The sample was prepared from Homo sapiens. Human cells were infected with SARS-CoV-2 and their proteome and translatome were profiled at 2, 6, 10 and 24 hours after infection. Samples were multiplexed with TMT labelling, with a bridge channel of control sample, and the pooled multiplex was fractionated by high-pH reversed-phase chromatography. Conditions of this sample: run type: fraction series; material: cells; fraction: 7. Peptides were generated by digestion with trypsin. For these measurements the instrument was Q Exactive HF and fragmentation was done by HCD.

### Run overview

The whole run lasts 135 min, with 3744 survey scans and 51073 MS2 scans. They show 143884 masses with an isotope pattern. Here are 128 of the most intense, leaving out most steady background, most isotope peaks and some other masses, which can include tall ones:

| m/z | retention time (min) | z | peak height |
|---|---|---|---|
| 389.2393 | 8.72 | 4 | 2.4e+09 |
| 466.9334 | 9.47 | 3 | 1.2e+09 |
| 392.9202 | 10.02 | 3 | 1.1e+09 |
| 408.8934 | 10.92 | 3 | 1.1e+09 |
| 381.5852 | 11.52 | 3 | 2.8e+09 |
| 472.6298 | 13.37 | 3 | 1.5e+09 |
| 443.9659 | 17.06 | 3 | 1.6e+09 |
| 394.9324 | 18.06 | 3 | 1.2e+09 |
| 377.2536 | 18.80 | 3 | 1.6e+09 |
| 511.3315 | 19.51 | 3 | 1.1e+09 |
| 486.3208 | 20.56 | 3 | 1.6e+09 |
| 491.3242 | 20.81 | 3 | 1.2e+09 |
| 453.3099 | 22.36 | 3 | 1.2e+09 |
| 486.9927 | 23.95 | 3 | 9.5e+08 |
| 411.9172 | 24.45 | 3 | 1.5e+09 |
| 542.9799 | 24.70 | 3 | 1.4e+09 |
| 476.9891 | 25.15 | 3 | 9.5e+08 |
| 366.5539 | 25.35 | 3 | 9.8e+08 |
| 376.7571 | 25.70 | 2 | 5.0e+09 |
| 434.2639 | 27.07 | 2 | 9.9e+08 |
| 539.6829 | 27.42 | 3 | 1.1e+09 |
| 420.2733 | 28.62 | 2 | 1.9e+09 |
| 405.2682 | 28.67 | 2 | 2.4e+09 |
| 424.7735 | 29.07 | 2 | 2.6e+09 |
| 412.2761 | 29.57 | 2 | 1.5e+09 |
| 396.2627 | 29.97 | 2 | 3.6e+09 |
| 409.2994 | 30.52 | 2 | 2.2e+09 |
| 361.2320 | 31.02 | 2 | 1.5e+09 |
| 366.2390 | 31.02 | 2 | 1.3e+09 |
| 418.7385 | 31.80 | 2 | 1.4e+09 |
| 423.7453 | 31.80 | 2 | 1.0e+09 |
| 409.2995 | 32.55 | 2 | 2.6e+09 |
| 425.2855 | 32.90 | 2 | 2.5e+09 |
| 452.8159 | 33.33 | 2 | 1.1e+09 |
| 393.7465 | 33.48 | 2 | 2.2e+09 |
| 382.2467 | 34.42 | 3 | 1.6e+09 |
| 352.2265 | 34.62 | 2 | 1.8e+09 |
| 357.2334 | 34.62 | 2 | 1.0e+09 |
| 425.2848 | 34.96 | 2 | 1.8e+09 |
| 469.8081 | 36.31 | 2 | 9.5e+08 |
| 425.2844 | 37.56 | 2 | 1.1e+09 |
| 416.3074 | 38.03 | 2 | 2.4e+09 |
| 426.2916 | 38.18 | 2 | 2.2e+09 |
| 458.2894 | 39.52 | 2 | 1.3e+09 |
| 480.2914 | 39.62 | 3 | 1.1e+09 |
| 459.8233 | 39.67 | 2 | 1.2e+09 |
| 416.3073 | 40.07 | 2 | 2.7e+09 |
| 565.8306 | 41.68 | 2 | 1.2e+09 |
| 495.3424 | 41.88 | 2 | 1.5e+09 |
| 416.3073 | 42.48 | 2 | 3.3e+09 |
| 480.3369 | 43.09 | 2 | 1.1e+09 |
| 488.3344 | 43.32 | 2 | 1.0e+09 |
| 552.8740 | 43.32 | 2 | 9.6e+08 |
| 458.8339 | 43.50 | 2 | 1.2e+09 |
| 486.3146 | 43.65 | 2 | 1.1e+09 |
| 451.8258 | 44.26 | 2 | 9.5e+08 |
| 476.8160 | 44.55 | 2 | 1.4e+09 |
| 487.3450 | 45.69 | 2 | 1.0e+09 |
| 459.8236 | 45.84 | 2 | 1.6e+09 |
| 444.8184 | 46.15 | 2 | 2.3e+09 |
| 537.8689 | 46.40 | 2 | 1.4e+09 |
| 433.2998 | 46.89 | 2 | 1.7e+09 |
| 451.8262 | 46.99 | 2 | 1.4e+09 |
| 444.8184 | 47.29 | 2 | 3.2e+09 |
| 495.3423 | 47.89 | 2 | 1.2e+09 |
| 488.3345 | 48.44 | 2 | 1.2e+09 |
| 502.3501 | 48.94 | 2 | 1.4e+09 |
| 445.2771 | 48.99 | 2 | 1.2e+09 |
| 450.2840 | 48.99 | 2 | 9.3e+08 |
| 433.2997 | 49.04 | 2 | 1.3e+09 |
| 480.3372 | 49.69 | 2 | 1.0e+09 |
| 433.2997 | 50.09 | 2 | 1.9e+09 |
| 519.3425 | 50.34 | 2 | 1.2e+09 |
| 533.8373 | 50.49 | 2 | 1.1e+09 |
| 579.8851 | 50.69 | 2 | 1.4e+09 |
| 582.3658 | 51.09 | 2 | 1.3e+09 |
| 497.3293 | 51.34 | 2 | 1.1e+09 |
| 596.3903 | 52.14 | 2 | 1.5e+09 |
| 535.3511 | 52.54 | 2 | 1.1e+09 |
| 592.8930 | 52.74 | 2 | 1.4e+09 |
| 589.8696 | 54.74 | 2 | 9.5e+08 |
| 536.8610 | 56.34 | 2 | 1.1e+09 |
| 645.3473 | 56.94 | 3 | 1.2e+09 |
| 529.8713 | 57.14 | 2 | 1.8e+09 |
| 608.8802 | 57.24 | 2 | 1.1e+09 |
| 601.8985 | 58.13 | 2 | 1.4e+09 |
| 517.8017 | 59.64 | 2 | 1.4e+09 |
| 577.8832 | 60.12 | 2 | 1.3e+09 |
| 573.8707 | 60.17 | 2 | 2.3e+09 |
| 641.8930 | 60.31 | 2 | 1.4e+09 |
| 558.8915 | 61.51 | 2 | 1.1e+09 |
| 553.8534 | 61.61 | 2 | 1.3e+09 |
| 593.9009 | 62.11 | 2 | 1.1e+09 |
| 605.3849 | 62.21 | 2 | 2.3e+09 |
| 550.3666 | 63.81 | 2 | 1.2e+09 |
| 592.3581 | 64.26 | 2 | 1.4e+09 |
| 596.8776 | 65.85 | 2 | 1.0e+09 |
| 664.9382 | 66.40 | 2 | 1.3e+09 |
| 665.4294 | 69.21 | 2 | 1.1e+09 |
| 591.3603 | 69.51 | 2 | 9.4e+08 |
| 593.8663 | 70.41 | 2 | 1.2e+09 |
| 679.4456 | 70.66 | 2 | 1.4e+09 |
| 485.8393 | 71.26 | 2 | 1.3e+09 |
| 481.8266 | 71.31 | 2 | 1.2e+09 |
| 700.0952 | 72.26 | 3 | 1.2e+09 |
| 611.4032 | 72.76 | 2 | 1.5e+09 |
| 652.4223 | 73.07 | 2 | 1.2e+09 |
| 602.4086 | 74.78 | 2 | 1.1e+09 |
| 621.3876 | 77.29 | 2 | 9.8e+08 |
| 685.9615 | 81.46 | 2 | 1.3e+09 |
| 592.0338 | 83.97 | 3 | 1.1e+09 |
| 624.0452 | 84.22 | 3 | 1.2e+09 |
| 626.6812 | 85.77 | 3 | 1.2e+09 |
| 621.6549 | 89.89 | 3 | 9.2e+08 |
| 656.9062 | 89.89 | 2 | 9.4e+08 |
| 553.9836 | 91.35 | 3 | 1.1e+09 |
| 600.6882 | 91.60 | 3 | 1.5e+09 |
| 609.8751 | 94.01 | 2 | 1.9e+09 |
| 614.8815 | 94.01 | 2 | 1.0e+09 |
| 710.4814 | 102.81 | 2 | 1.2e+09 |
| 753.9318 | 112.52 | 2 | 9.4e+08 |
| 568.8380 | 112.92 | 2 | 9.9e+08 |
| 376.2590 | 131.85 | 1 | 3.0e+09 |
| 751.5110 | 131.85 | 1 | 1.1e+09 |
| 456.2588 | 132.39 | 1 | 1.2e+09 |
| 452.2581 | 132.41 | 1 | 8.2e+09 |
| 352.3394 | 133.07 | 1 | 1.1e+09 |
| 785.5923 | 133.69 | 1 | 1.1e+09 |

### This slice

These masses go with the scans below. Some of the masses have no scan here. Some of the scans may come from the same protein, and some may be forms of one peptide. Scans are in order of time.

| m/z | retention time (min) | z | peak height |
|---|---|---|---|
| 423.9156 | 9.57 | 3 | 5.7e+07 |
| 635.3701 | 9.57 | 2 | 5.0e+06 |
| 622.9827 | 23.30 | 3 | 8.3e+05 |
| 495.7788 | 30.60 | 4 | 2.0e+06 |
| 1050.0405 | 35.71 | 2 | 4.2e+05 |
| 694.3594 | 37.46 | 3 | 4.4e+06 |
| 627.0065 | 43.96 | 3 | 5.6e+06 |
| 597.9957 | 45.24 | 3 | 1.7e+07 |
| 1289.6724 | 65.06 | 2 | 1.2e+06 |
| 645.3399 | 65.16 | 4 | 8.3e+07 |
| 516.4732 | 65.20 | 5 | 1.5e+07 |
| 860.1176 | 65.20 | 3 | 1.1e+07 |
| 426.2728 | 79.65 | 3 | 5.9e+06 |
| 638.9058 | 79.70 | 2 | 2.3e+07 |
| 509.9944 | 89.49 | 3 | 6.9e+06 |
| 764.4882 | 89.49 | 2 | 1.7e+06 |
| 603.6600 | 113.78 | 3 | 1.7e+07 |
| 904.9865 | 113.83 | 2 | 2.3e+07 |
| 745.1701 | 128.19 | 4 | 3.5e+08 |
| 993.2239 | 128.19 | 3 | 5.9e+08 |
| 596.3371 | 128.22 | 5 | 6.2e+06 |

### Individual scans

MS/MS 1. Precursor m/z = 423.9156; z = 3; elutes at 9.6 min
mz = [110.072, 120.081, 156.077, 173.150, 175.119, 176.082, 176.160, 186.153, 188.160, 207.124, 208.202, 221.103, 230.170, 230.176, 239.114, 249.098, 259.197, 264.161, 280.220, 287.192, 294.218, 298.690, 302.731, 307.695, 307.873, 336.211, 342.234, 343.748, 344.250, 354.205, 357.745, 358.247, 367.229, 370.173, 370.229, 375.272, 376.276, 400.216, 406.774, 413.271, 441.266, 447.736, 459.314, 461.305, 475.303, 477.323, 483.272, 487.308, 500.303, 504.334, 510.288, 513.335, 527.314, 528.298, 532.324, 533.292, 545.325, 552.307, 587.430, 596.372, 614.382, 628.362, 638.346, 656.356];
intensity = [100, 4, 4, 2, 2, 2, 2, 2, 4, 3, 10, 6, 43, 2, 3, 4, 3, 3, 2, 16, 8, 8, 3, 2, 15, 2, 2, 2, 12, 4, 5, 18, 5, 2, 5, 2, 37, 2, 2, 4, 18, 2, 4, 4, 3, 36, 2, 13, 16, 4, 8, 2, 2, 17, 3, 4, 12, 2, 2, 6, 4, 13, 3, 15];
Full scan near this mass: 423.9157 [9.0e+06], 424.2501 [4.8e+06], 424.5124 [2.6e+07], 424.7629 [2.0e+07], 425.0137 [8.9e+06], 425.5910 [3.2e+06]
Best hit: [+229.1629]-GPGSQHTK[+229.1629] (99%)
Identified fragments: 376.276: y1 | 477.323: y2 | 614.382: y3 | 307.695: y3++ | 287.192: b1 | 441.266: b3 | 528.298: b4 | 656.356: b5 | 447.736: b7++ | 459.314: y2-H2O | 596.372: y3-H2O | 298.690: y3-H2O++ | 483.272: y7-H2O++ | 510.288: b4-H2O | 638.346: b5-H2O | 259.197: a1 | 413.271: a3 | 500.303: a4 | 628.362: a5 | 221.103: internal HT-H2O | 239.114: internal HT | 370.173: internal PGSQ | 110.072: immonium H | 230.170: intact tag

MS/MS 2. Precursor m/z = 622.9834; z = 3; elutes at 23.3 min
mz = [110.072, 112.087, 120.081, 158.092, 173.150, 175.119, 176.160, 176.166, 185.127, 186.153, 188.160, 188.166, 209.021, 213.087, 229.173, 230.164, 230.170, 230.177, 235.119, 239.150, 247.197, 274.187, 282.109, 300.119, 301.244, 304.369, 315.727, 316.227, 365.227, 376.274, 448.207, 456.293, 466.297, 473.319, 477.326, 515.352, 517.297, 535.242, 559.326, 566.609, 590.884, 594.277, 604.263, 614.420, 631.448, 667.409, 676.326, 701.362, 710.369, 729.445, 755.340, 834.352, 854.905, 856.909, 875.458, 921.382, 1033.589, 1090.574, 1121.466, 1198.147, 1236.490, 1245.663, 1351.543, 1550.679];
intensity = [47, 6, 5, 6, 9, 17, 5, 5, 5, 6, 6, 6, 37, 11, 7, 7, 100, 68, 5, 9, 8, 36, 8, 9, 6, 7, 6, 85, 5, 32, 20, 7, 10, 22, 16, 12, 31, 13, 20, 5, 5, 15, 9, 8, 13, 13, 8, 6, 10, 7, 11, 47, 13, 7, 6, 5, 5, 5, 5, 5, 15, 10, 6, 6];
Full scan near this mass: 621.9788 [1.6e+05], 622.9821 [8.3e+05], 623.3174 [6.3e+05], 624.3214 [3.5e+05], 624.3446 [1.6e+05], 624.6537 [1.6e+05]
Best hit: [+229.1629]-CDSSPDSAEDVRK[+229.1629] (99%)
Identified fragments: 376.274: y1 | 631.448: y3 | 316.227: y3++ | 1033.589: y7 | 517.297: y7++ | 1245.663: y9 | 710.369: y11++ | 448.207: b2 | 535.242: b3 | 834.352: b6 | 921.382: b7 | 1121.466: b9 | 1236.490: b10 | 515.352: y2-NH3 | 614.420: y3-NH3 | 729.445: y4-NH3 | 365.227: y4-NH3++ | 701.362: y11-H2O++ | 604.263: b4-H2O | 282.109: internal SPD-H2O | 300.119: internal SPD | 112.087: immonium R-NH3 | 230.170: intact tag

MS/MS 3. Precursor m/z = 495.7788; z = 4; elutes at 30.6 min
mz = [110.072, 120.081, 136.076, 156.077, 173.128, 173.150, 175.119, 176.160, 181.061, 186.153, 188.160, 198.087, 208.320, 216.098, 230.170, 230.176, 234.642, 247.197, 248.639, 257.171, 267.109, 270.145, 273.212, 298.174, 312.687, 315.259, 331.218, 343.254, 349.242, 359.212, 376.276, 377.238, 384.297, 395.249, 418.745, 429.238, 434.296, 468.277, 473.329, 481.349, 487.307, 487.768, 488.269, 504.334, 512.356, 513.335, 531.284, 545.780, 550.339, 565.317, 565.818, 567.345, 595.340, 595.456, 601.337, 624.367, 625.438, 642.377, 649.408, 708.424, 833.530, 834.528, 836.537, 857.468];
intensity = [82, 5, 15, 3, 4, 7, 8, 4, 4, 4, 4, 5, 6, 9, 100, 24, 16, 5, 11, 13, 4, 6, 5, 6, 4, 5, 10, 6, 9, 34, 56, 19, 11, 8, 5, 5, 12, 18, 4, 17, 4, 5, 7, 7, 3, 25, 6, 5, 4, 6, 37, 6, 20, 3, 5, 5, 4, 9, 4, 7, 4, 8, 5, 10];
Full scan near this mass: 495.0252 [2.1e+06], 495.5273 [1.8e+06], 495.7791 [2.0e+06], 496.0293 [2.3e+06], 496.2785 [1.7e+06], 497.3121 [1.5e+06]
Best hit: [+229.1629]-EHVLQSSLSQEHK[+229.1629] (99%)
Identified fragments: 376.276: y1 | 513.335: y2 | 257.171: y2++ | 642.377: y3 | 857.468: y5 | 429.238: y5++ | 359.212: b1 | 248.639: b2++ | 595.340: b3 | 298.174: b3++ | 708.424: b4 | 418.745: b5++ | 624.367: y3-H2O | 312.687: y3-H2O++ | 331.218: a1 | 468.277: a2 | 567.345: a3 | 198.087: internal QS-H2O | 216.098: internal QS | 267.109: internal EH | 110.072: immonium H | 230.170: intact tag

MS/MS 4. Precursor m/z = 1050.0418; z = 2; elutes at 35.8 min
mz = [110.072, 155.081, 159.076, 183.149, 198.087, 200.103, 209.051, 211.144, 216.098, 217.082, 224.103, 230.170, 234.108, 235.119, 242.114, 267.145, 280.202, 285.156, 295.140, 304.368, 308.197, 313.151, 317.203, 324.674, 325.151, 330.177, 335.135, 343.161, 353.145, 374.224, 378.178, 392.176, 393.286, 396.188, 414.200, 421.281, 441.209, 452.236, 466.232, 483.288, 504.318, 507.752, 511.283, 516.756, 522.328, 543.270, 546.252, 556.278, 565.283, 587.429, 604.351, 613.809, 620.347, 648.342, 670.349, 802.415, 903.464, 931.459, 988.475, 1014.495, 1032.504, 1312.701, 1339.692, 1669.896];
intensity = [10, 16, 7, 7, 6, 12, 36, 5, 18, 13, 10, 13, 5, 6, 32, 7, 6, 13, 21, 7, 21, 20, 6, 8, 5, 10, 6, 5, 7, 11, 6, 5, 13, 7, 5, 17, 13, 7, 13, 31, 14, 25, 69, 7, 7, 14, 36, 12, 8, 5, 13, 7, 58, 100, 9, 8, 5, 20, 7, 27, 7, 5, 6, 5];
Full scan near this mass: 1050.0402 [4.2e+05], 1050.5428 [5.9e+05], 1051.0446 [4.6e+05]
Best hit: [+229.1629]-SGHHPGETPPLITPGSAQS (99%)
Identified fragments: 234.108: y2 | 392.176: y4 | 546.252: y6 | 317.203: b1 | 374.224: b2 | 511.283: b3 | 648.342: b4 | 802.415: b6 | 931.459: b7 | 1032.504: b8 | 565.283: b9++ | 613.809: b10++ | 1339.692: b11 | 670.349: b11++ | 216.098: y2-H2O | 217.082: y2-NH3 | 1014.495: b8-H2O | 556.278: b9-H2O++ | 483.288: a3 | 620.347: a4 | 903.464: a7 | 155.081: internal PG | 159.076: internal SA | 183.149: internal PL-CO | 200.103: internal AQ | 211.144: internal PL | 224.103: internal PGS-H2O | 235.119: internal HP | 242.114: internal PGS | 308.197: internal PPL | 313.151: internal PGSA | 343.161: internal TPGS | 421.281: internal PPLI | 441.209: internal PGSAQ | 522.328: internal PPLIT | 110.072: immonium H | 230.170: intact tag

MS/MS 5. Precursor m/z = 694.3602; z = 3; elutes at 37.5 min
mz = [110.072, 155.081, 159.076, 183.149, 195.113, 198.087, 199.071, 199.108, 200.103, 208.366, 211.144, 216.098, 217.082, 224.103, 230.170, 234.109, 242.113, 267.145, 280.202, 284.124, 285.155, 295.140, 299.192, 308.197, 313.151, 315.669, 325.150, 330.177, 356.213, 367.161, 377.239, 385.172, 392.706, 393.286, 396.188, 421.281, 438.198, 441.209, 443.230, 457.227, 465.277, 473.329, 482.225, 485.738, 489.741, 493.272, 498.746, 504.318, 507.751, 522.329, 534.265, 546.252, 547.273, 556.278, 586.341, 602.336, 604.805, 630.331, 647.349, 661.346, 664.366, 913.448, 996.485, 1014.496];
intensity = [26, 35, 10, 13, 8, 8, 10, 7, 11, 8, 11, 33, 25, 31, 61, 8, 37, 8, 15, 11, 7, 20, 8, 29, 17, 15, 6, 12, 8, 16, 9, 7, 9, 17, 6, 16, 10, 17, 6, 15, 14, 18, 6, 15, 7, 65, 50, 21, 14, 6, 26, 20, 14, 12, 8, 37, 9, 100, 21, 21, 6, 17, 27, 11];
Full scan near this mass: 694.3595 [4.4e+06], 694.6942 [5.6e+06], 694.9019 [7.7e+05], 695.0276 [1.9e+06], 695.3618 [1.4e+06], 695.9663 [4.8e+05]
Against scan 4, the neutral mass is about 18.01 Da lighter. Recurring here: scan 4's y2 and y6. Shifted by that mass: that scan's b1 to 299.192, b2 to 356.213, b3 to 493.272, b4 to 630.331, b7 to 913.448.
Best hit: [+229.1629]-S[-18.0106]GHHPGETPPLITPGSAQS (90%)
Identified fragments: 234.109: y2 | 546.252: y6 | 299.192: b1 | 356.213: b2 | 493.272: b3 | 630.331: b4 | 315.669: b4++ | 392.706: b6++ | 913.448: b7 | 457.227: b7++ | 1014.496: b8 | 507.751: b8++ | 556.278: b9++ | 604.805: b10++ | 661.346: b11++ | 216.098: y2-H2O | 217.082: y2-NH3 | 996.485: b8-H2O | 498.746: b8-H2O++ | 547.273: b9-H2O++ | 465.277: a3 | 602.336: a4 | 155.081: internal PG | 159.076: internal SA | 183.149: internal PL-CO | 195.113: internal PP | 199.108: internal TP | 200.103: internal AQ | 211.144: internal PL | 224.103: internal PGS-H2O | 242.113: internal PGS | 284.124: internal PGE | 308.197: internal PPL | 313.151: internal PGSA | 385.172: internal PGET | 421.281: internal PPLI | 441.209: internal PGSAQ | 482.225: internal PGETP | 522.329: internal PPLIT | 110.072: immonium H | 230.170: intact tag

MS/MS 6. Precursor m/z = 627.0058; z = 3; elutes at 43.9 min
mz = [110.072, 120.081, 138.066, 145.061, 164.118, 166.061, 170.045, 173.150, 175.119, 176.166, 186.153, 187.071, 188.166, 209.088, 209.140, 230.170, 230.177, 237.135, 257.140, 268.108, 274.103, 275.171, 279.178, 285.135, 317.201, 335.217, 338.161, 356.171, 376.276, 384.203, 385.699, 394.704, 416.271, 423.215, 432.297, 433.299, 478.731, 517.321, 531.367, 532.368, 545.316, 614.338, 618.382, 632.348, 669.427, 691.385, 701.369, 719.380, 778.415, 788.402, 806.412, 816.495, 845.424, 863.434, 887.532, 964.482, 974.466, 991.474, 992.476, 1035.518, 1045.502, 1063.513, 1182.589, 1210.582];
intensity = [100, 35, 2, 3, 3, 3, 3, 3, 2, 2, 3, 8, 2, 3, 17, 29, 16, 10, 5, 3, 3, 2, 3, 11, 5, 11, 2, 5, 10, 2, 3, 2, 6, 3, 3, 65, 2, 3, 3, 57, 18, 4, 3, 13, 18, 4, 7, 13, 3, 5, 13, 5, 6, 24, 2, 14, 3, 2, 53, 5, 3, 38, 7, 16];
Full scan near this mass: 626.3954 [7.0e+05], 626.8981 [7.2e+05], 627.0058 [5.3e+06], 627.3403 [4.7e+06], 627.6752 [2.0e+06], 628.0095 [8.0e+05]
Best hit: [+229.1629]-SVESSSGEAFHVGK[+229.1629] (99%)
Identified fragments: 376.276: y1 | 433.299: y2 | 532.368: y3 | 669.427: y4 | 335.217: y4++ | 816.495: y5 | 887.532: y6 | 317.201: b1 | 416.271: b2 | 545.316: b3 | 632.348: b4 | 719.380: b5 | 806.412: b6 | 863.434: b7 | 992.476: b8 | 1063.513: b9 | 1210.582: b10 | 614.338: b4-H2O | 701.369: b5-H2O | 788.402: b6-H2O | 845.424: b7-H2O | 974.466: b8-H2O | 1045.502: b9-H2O | 517.321: a3 | 691.385: a5 | 778.415: a6 | 964.482: a8 | 1035.518: a9 | 1182.589: a10 | 145.061: internal SG | 187.071: internal GE | 209.140: internal HV-CO | 237.135: internal HV | 257.140: internal FH-CO | 274.103: internal SGE | 285.135: internal FH | 356.171: internal AFH | 384.203: internal FHV | 110.072: immonium H | 120.081: immonium F | 230.170: intact tag

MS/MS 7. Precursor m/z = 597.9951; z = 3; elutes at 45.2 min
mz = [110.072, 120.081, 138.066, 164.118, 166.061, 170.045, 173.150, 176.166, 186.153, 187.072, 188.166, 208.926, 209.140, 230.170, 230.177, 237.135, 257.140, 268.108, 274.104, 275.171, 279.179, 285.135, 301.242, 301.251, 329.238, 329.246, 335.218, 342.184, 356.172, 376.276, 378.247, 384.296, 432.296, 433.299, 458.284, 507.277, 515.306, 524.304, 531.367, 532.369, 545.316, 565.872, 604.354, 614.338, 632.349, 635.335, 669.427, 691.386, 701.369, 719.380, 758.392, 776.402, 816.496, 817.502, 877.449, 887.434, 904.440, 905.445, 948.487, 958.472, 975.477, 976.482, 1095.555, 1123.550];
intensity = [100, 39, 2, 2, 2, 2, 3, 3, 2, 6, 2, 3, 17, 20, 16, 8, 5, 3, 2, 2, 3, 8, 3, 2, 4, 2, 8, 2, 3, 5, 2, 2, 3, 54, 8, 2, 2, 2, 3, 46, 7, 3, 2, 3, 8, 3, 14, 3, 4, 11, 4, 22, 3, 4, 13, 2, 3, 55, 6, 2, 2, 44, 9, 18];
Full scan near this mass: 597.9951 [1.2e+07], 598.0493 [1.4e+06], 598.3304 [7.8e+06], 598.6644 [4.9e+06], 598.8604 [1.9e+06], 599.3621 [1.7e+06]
Against scan 6, this peptide measures about 87.03 Da lighter. Shared peaks include scan 6's y1, y2, y3, y4, y4++ and y5. Shifted by that mass: that scan's b2 to 329.238 (b1 here), b3 to 458.284 (b2 here), b4 to 545.316 (b3 here), b5 to 632.349 (b4 here), b6 to 719.380 (b5 here).
Best hit: [+229.1629]-VESSSGEAFHVGK[+229.1629] (99%)
Identified fragments: 376.276: y1 | 433.299: y2 | 532.369: y3 | 669.427: y4 | 335.218: y4++ | 816.496: y5 | 329.238: b1 | 458.284: b2 | 545.316: b3 | 632.349: b4 | 719.380: b5 | 776.402: b6 | 905.445: b7 | 976.482: b8 | 1123.550: b9 | 614.338: b4-H2O | 701.369: b5-H2O | 758.392: b6-H2O | 887.434: b7-H2O | 958.472: b8-H2O | 301.242: a1 | 604.354: a4 | 691.386: a5 | 877.449: a7 | 948.487: a8 | 1095.555: a9 | 187.072: internal GE | 209.140: internal HV-CO | 237.135: internal HV | 257.140: internal FH-CO | 274.104: internal SGE | 285.135: internal FH | 356.172: internal AFH | 110.072: immonium H | 120.081: immonium F | 230.170: intact tag

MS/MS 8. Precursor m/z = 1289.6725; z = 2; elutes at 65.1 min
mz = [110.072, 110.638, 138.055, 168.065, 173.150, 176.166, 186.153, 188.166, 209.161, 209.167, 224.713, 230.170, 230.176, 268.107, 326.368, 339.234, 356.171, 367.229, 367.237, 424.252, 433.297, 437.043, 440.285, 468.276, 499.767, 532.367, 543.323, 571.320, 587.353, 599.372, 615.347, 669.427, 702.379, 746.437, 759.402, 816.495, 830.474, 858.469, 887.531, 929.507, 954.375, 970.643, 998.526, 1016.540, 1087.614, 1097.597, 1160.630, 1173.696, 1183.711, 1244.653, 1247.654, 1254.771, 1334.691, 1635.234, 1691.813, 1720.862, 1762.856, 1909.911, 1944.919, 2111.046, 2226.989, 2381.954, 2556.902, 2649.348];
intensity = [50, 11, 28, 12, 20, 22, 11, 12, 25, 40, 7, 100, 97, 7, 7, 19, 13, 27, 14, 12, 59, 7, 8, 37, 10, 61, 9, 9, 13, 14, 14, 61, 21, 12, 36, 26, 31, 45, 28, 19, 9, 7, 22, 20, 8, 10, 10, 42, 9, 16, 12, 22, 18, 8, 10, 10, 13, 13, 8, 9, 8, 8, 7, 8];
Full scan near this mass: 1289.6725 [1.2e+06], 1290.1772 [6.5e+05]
Compared with scan 6, this peptide measures about 699.33 Da heavier. Shared peaks include that scan's y2, y3, y4, y5 and y6. Shifted by that mass: scan 6's b1 to 1016.540 (b8 here), b3 to 1244.653 (b10 here), b8 to 1691.813 (b15 here), b9 to 1762.856 (b16 here), b10 to 1909.911 (b17 here).
Best hit: [+229.1629]-HTFSGVASVESSSGEAFHVGK[+229.1629] (99%)
Identified fragments: 433.297: y2 | 532.367: y3 | 669.427: y4 | 816.495: y5 | 887.531: y6 | 1160.630: y9 | 1247.654: y10 | 1334.691: y11 | 1720.862: y15 | 2111.046: y19 | 367.229: b1 | 468.276: b2 | 615.347: b3 | 702.379: b4 | 759.402: b5 | 858.469: b6 | 929.507: b7 | 1016.540: b8 | 1244.653: b10 | 1691.813: b15 | 1762.856: b16 | 1909.911: b17 | 998.526: b8-H2O | 1097.597: b9-H2O | 339.234: a1 | 440.285: a2 | 587.353: a3 | 830.474: a6 | 356.171: internal AFH | 110.072: immonium H | 230.170: intact tag

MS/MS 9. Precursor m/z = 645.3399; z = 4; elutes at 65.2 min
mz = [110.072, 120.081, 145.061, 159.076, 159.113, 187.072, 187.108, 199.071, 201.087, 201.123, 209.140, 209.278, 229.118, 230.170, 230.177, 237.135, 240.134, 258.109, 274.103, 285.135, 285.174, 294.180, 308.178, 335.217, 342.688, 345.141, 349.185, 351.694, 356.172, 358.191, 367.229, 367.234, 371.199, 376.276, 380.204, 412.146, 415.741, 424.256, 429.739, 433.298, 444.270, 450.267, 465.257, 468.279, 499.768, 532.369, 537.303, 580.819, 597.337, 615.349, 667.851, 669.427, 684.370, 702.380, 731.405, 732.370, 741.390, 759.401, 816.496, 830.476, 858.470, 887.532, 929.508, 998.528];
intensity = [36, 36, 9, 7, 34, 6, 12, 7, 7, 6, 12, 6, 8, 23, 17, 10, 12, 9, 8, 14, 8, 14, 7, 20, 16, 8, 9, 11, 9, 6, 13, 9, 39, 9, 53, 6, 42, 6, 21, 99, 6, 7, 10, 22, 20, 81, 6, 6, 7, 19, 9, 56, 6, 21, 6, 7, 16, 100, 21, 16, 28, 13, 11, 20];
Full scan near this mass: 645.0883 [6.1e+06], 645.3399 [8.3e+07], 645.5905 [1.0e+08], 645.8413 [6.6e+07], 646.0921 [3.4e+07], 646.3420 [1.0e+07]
The same neutral mass as scan 8, at another charge and at about the same time. Shared peaks include that scan's b5, b6, b7, y2, y3, y4, y5 and y6.
Best hit: [+229.1629]-HTFSGVASVESSSGEAFHVGK[+229.1629] (99%)
Identified fragments: 376.276: y1 | 433.298: y2 | 532.369: y3 | 669.427: y4 | 335.217: y4++ | 816.496: y5 | 887.532: y6 | 444.270: y6++ | 537.303: y8++ | 580.819: y9++ | 667.851: y11++ | 732.370: y12++ | 367.229: b1 | 468.279: b2 | 615.349: b3 | 308.178: b3++ | 702.380: b4 | 351.694: b4++ | 759.401: b5 | 380.204: b5++ | 858.470: b6 | 429.739: b6++ | 929.508: b7 | 465.257: b7++ | 450.267: b2-H2O | 597.337: b3-H2O | 684.370: b4-H2O | 342.688: b4-H2O++ | 741.390: b5-H2O | 371.199: b5-H2O++ | 998.528: b8-H2O | 499.768: b8-H2O++ | 731.405: a5 | 830.476: a6 | 145.061: internal SG | 159.076: internal AS | 159.113: internal SV-CO | 187.072: internal GE | 187.108: internal SV | 201.087: internal EA | 201.123: internal VE-CO | 209.140: internal HV-CO | 229.118: internal VE | 237.135: internal HV | 258.109: internal GEA | 274.103: internal SGE | 285.135: internal FH | 345.141: internal SGEA | 356.172: internal AFH | 110.072: immonium H | 120.081: immonium F | 230.170: intact tag

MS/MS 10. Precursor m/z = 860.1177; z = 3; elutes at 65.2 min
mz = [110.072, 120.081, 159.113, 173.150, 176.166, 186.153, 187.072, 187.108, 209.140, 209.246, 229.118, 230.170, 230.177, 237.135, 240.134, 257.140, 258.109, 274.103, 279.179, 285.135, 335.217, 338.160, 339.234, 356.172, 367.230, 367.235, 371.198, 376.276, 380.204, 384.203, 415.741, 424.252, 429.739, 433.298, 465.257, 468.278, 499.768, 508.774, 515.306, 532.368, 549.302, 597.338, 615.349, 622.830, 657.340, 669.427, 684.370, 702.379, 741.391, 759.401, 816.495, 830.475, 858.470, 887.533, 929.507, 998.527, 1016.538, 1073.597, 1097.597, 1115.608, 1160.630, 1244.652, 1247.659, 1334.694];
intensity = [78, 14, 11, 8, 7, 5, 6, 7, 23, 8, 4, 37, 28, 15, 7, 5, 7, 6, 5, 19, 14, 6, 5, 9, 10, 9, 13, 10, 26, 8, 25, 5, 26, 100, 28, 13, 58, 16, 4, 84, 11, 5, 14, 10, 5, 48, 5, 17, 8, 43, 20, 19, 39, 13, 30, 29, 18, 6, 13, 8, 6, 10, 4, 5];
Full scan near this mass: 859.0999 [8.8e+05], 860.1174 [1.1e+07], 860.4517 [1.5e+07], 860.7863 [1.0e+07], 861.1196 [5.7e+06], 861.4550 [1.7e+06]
The same neutral mass as scan 9, in a different charge state and at about the same time. The peaks in common include scan 9's b7++, y1, y2, y3, y4, y4++, y5 and y6.
Best hit: [+229.1629]-HTFSGVASVESSSGEAFHVGK[+229.1629] (99%)
Identified fragments: 376.276: y1 | 433.298: y2 | 532.368: y3 | 669.427: y4 | 335.217: y4++ | 816.495: y5 | 887.533: y6 | 1073.597: y8 | 1160.630: y9 | 1247.659: y10 | 1334.694: y11 | 367.230: b1 | 468.278: b2 | 615.349: b3 | 702.379: b4 | 759.401: b5 | 380.204: b5++ | 858.470: b6 | 429.739: b6++ | 929.507: b7 | 465.257: b7++ | 1016.538: b8 | 508.774: b8++ | 1115.608: b9 | 1244.652: b10 | 622.830: b10++ | 597.338: b3-H2O | 684.370: b4-H2O | 741.391: b5-H2O | 371.198: b5-H2O++ | 998.527: b8-H2O | 499.768: b8-H2O++ | 1097.597: b9-H2O | 549.302: b9-H2O++ | 657.340: b11-H2O++ | 339.234: a1 | 830.475: a6 | 159.113: internal SV-CO | 187.072: internal GE | 187.108: internal SV | 209.140: internal HV-CO | 229.118: internal VE | 237.135: internal HV | 257.140: internal FH-CO | 258.109: internal GEA | 274.103: internal SGE | 285.135: internal FH | 356.172: internal AFH | 384.203: internal FHV | 110.072: immonium H | 120.081: immonium F | 230.170: intact tag

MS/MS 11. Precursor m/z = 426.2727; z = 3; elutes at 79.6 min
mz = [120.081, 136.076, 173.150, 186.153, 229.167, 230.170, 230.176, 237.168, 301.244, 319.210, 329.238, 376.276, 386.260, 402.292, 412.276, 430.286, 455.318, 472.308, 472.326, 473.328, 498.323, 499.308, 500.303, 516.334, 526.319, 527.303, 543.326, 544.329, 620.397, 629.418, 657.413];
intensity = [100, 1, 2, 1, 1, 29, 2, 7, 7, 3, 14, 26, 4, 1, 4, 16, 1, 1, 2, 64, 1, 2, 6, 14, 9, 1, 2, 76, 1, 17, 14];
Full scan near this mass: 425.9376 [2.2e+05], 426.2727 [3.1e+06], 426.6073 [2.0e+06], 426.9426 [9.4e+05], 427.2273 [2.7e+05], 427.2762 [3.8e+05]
Best hit: [+229.1629]-VTNIFPK[+229.1629] (99%)
Identified fragments: 376.276: y1 | 473.328: y2 | 237.168: y2++ | 620.397: y3 | 329.238: b1 | 430.286: b2 | 544.329: b3 | 657.413: b4 | 455.318: y2-H2O | 412.276: b2-H2O | 526.319: b3-H2O | 527.303: b3-NH3 | 301.244: a1 | 402.292: a2 | 516.334: a3 | 629.418: a4 | 120.081: immonium F | 230.170: intact tag

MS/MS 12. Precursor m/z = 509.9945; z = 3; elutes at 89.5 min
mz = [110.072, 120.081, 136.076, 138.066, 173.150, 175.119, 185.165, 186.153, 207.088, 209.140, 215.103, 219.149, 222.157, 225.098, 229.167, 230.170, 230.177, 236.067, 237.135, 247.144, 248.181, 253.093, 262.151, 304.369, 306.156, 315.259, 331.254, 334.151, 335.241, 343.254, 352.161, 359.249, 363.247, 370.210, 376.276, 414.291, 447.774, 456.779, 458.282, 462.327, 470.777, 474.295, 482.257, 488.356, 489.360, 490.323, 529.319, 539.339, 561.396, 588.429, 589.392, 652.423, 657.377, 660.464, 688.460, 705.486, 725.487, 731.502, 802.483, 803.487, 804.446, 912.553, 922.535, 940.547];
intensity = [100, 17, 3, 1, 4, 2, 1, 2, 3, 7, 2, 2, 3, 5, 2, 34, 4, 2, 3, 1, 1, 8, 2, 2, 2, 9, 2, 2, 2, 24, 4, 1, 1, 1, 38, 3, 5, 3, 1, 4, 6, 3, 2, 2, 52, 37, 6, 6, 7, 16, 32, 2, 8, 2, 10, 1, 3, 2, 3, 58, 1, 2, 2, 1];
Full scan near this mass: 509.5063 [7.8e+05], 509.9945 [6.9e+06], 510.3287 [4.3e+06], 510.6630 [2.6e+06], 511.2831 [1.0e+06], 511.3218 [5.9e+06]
Best hit: [+229.1629]-LFVVDHVIK[+229.1629] (99%)
Identified fragments: 376.276: y1 | 489.360: y2 | 588.429: y3 | 725.487: y4 | 363.247: y4++ | 343.254: b1 | 490.323: b2 | 589.392: b3 | 688.460: b4 | 803.487: b5 | 940.547: b6 | 470.777: b6++ | 359.249: y1-NH3 | 922.535: b6-H2O | 315.259: a1 | 462.327: a2 | 561.396: a3 | 660.464: a4 | 912.553: a6 | 209.140: internal HV-CO | 215.103: internal VD | 219.149: internal FV-CO | 225.098: internal DH-CO | 237.135: internal HV | 247.144: internal FV | 253.093: internal DH | 352.161: internal VDH | 110.072: immonium H | 120.081: immonium F | 230.170: intact tag

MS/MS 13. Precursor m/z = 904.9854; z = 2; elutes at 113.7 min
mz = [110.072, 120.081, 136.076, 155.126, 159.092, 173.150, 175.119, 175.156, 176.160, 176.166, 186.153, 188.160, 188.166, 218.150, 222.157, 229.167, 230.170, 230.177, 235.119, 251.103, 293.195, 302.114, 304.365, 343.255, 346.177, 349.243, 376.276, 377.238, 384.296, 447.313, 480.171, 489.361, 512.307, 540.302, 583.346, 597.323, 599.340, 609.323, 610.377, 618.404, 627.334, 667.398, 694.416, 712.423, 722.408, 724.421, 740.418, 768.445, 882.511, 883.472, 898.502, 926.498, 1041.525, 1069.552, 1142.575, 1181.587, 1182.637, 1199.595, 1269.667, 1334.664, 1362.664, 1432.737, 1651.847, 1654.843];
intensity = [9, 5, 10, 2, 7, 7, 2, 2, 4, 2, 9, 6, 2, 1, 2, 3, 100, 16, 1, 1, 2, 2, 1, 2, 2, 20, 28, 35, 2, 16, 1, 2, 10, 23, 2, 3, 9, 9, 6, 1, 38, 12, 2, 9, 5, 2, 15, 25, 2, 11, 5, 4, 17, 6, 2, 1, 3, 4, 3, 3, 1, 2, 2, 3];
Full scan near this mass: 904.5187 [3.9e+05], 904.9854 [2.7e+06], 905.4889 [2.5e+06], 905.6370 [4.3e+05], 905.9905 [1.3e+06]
Best hit: [+229.1629]-FYSLWDTGYAK[+229.1629] (99%)
Identified fragments: 376.276: y1 | 447.313: y2 | 610.377: y3 | 667.398: y4 | 768.445: y5 | 883.472: y6 | 1069.552: y7 | 1182.637: y8 | 1269.667: y9 | 1432.737: y10 | 377.238: b1 | 540.302: b2 | 627.334: b3 | 740.418: b4 | 926.498: b5 | 1041.525: b6 | 1142.575: b7 | 1199.595: b8 | 1362.664: b9 | 609.323: b3-H2O | 722.408: b4-H2O | 1181.587: b8-H2O | 349.243: a1 | 512.307: a2 | 599.340: a3 | 712.423: a4 | 898.502: a5 | 1334.664: a9 | 251.103: internal YS | 302.114: internal WD | 120.081: immonium F | 136.076: immonium Y | 159.092: immonium W | 230.170: intact tag

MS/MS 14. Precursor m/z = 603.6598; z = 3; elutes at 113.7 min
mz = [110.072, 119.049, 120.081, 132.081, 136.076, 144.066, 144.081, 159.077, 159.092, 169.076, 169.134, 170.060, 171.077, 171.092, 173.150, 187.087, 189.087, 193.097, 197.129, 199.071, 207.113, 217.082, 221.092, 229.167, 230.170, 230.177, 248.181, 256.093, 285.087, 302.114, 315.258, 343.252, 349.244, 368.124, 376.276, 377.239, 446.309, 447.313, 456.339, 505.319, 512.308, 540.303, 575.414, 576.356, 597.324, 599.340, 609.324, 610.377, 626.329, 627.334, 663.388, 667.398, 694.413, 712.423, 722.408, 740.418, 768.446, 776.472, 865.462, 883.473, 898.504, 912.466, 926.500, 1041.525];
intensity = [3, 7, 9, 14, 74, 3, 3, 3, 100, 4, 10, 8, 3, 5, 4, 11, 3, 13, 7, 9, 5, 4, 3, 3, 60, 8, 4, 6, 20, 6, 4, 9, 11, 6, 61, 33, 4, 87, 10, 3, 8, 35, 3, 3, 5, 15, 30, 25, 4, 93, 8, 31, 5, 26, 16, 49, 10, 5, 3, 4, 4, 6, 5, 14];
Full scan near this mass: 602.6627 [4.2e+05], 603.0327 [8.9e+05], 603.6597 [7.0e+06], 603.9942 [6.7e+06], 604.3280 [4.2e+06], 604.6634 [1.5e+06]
The same neutral mass as scan 13, at another charge and at about the same time. The peaks in common include scan 13's b5, b6, y1, y2, y3, y4, y5 and y6.
Best hit: [+229.1629]-FYSLWDTGYAK[+229.1629] (99%)
Identified fragments: 376.276: y1 | 447.313: y2 | 610.377: y3 | 667.398: y4 | 768.446: y5 | 883.473: y6 | 377.239: b1 | 540.303: b2 | 627.334: b3 | 740.418: b4 | 926.500: b5 | 1041.525: b6 | 865.462: y6-H2O | 626.329: y9-H2O++ | 609.324: b3-H2O | 722.408: b4-H2O | 349.244: a1 | 512.308: a2 | 599.340: a3 | 712.423: a4 | 898.504: a5 | 159.077: internal TG | 189.087: internal DT-CO | 193.097: internal GY-CO | 199.071: internal DT-H2O | 217.082: internal DT | 221.092: internal GY | 302.114: internal WD | 120.081: immonium F | 136.076: immonium Y | 159.092: immonium W | 230.170: intact tag

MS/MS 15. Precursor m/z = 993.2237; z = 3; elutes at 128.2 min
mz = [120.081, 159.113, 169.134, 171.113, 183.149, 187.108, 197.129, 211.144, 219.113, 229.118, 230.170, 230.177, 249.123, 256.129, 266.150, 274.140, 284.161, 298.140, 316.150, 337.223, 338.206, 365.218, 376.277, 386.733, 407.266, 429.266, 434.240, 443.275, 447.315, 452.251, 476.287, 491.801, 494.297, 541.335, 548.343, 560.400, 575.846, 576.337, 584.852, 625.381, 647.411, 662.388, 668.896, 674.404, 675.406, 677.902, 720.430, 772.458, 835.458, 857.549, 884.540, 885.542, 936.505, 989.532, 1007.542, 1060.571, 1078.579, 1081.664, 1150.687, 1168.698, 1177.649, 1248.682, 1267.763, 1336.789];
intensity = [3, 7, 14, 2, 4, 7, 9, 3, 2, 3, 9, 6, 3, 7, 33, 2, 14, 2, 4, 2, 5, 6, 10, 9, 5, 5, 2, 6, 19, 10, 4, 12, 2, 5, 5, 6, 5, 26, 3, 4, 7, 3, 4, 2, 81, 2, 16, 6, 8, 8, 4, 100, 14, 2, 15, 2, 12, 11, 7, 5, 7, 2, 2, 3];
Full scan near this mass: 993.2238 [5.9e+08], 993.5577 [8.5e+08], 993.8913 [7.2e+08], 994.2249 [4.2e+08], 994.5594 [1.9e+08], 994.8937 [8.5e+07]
Best hit: [+229.1629]-AQFVPLPVSVSVEFAVAATDC[+57.0215]IAK[+229.1629] (99%)
Identified fragments: 376.277: y1 | 447.315: y2 | 560.400: y3 | 720.430: y4 | 835.458: y5 | 936.505: y6 | 1007.542: y7 | 1078.579: y8 | 1177.649: y9 | 1248.682: y10 | 429.266: b2 | 576.337: b3 | 675.406: b4 | 772.458: b5 | 885.542: b6 | 1081.664: b8 | 1168.698: b9 | 1267.763: b10 | 989.532: y7-H2O | 1060.571: y8-H2O | 1150.687: b9-H2O | 1336.789: b11-H2O | 548.343: a3 | 647.411: a4 | 857.549: a6 | 159.113: internal VS-CO | 169.134: internal VP-CO | 171.113: internal AV | 183.149: internal PL-CO | 187.108: internal VS | 197.129: internal VP | 211.144: internal PL | 219.113: internal FA | 229.118: internal VE | 256.129: internal SVS-H2O | 266.150: internal PVS-H2O | 274.140: internal SVS | 284.161: internal PVS | 298.140: internal SVE-H2O | 316.150: internal SVE | 407.266: internal VPLP | 494.297: internal PLPVS | 120.081: immonium F | 230.170: intact tag

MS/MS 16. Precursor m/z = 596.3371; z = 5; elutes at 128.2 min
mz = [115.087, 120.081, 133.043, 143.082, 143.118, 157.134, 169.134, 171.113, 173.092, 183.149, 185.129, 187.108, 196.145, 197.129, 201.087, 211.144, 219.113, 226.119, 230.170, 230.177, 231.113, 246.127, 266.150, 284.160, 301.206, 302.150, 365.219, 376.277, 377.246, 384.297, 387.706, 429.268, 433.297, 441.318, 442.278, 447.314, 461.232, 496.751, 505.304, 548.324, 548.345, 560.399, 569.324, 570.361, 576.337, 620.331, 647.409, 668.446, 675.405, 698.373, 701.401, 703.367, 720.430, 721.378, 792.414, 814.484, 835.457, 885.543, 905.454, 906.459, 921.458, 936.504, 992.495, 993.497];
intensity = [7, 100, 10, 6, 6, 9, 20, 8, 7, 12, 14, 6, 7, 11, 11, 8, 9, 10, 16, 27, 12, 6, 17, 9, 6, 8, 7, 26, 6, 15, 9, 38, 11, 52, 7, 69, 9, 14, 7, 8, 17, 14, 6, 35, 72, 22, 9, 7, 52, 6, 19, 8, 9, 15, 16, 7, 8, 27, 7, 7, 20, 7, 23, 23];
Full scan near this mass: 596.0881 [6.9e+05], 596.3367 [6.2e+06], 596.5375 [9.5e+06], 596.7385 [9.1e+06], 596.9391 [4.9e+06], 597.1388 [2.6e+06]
Same neutral mass as scan 15, at another charge and at about the same time. Recurring here: scan 15's b4, b6, y1, y2, y3, y4, y5 and y6.
Best hit: [+229.1629]-AQFVPLPVSVSVEFAVAATDC[+57.0215]IAK[+229.1629] (99%)
Identified fragments: 376.277: y1 | 447.314: y2 | 560.399: y3 | 720.430: y4 | 835.457: y5 | 936.504: y6 | 301.206: b1 | 429.268: b2 | 576.337: b3 | 675.405: b4 | 885.543: b6 | 548.345: a3 | 647.409: a4 | 115.087: internal AA-CO | 143.082: internal AA | 143.118: internal AV-CO | 157.134: internal IA-CO | 169.134: internal VP-CO | 171.113: internal AV | 173.092: internal AT | 183.149: internal PL-CO | 185.129: internal IA | 187.108: internal VS | 197.129: internal VP | 211.144: internal PL | 219.113: internal FA | 266.150: internal PVS-H2O | 284.160: internal PVS | 120.081: immonium F | 133.043: immonium C(cam) | 230.170: intact tag

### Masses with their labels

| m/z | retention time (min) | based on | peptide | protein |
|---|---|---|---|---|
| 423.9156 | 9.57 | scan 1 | [+229.1629]-GPGSQHTK[+229.1629] | RFX5 |
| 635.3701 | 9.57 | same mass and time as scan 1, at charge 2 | [+229.1629]-GPGSQHTK[+229.1629] | RFX5 |
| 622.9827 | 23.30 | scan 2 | [+229.1629]-CDSSPDSAEDVRK[+229.1629] | AHSG of Bos taurus, a contaminant |
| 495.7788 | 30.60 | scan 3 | [+229.1629]-EHVLQSSLSQEHK[+229.1629] | RFX5 |
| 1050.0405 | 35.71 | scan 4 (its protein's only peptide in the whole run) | [+229.1629]-SGHHPGETPPLITPGSAQS | FXYD3 (rests on one peptide) |
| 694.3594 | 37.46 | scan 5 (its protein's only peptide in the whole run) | [+229.1629]-S[-18.0106]GHHPGETPPLITPGSAQS | FXYD3 (rests on one peptide) |
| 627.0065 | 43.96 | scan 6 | [+229.1629]-SVESSSGEAFHVGK[+229.1629] | AHSG of Bos taurus, a contaminant |
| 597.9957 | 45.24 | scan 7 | [+229.1629]-VESSSGEAFHVGK[+229.1629] | AHSG of Bos taurus, a contaminant |
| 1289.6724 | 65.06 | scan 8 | [+229.1629]-HTFSGVASVESSSGEAFHVGK[+229.1629] | AHSG of Bos taurus, a contaminant |
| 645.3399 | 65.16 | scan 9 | [+229.1629]-HTFSGVASVESSSGEAFHVGK[+229.1629] | AHSG of Bos taurus, a contaminant |
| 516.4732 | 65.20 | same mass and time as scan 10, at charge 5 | [+229.1629]-HTFSGVASVESSSGEAFHVGK[+229.1629] | AHSG of Bos taurus, a contaminant |
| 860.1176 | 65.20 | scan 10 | [+229.1629]-HTFSGVASVESSSGEAFHVGK[+229.1629] | AHSG of Bos taurus, a contaminant |
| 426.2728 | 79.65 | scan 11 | [+229.1629]-VTNIFPK[+229.1629] | STT3B |
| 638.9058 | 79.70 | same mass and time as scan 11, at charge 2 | [+229.1629]-VTNIFPK[+229.1629] | STT3B |
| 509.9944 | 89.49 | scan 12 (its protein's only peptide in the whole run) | [+229.1629]-LFVVDHVIK[+229.1629] | USP48 (rests on one peptide) |
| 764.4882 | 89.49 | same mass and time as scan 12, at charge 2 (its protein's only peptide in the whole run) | [+229.1629]-LFVVDHVIK[+229.1629] | USP48 (rests on one peptide) |
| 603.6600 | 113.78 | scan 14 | [+229.1629]-FYSLWDTGYAK[+229.1629] | STT3B |
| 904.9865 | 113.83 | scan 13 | [+229.1629]-FYSLWDTGYAK[+229.1629] | STT3B |
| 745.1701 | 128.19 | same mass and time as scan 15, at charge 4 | [+229.1629]-AQFVPLPVSVSVEFAVAATDC[+57.0215]IAK[+229.1629] | AHSG of Bos taurus, a contaminant |
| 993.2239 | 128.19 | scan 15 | [+229.1629]-AQFVPLPVSVSVEFAVAATDC[+57.0215]IAK[+229.1629] | AHSG of Bos taurus, a contaminant |
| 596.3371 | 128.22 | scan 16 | [+229.1629]-AQFVPLPVSVSVEFAVAATDC[+57.0215]IAK[+229.1629] | AHSG of Bos taurus, a contaminant |

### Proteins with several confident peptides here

- Scans 1 and 3: 2 peptides of DNA-binding protein RFX5 (RFX5, P48382). These scans cover residues 545-552 and 597-609 of its 616 residues.
- Scans 2, 6, 7, 8, 9, 10, 15 and 16: 5 peptides of Alpha-2-HS-glycoprotein (AHSG, P12763, Bos taurus), a common contaminant. These scans cover residues 132-144, 188-211 and 313-333 of its 359 residues.
- Scans 11, 13 and 14: 2 peptides of Dolichyl-diphosphooligosaccharide--protein glycosyltransferase subunit STT3B (STT3B, Q8TCJ2). These scans cover residues 384-394 and 787-793 of its 826 residues.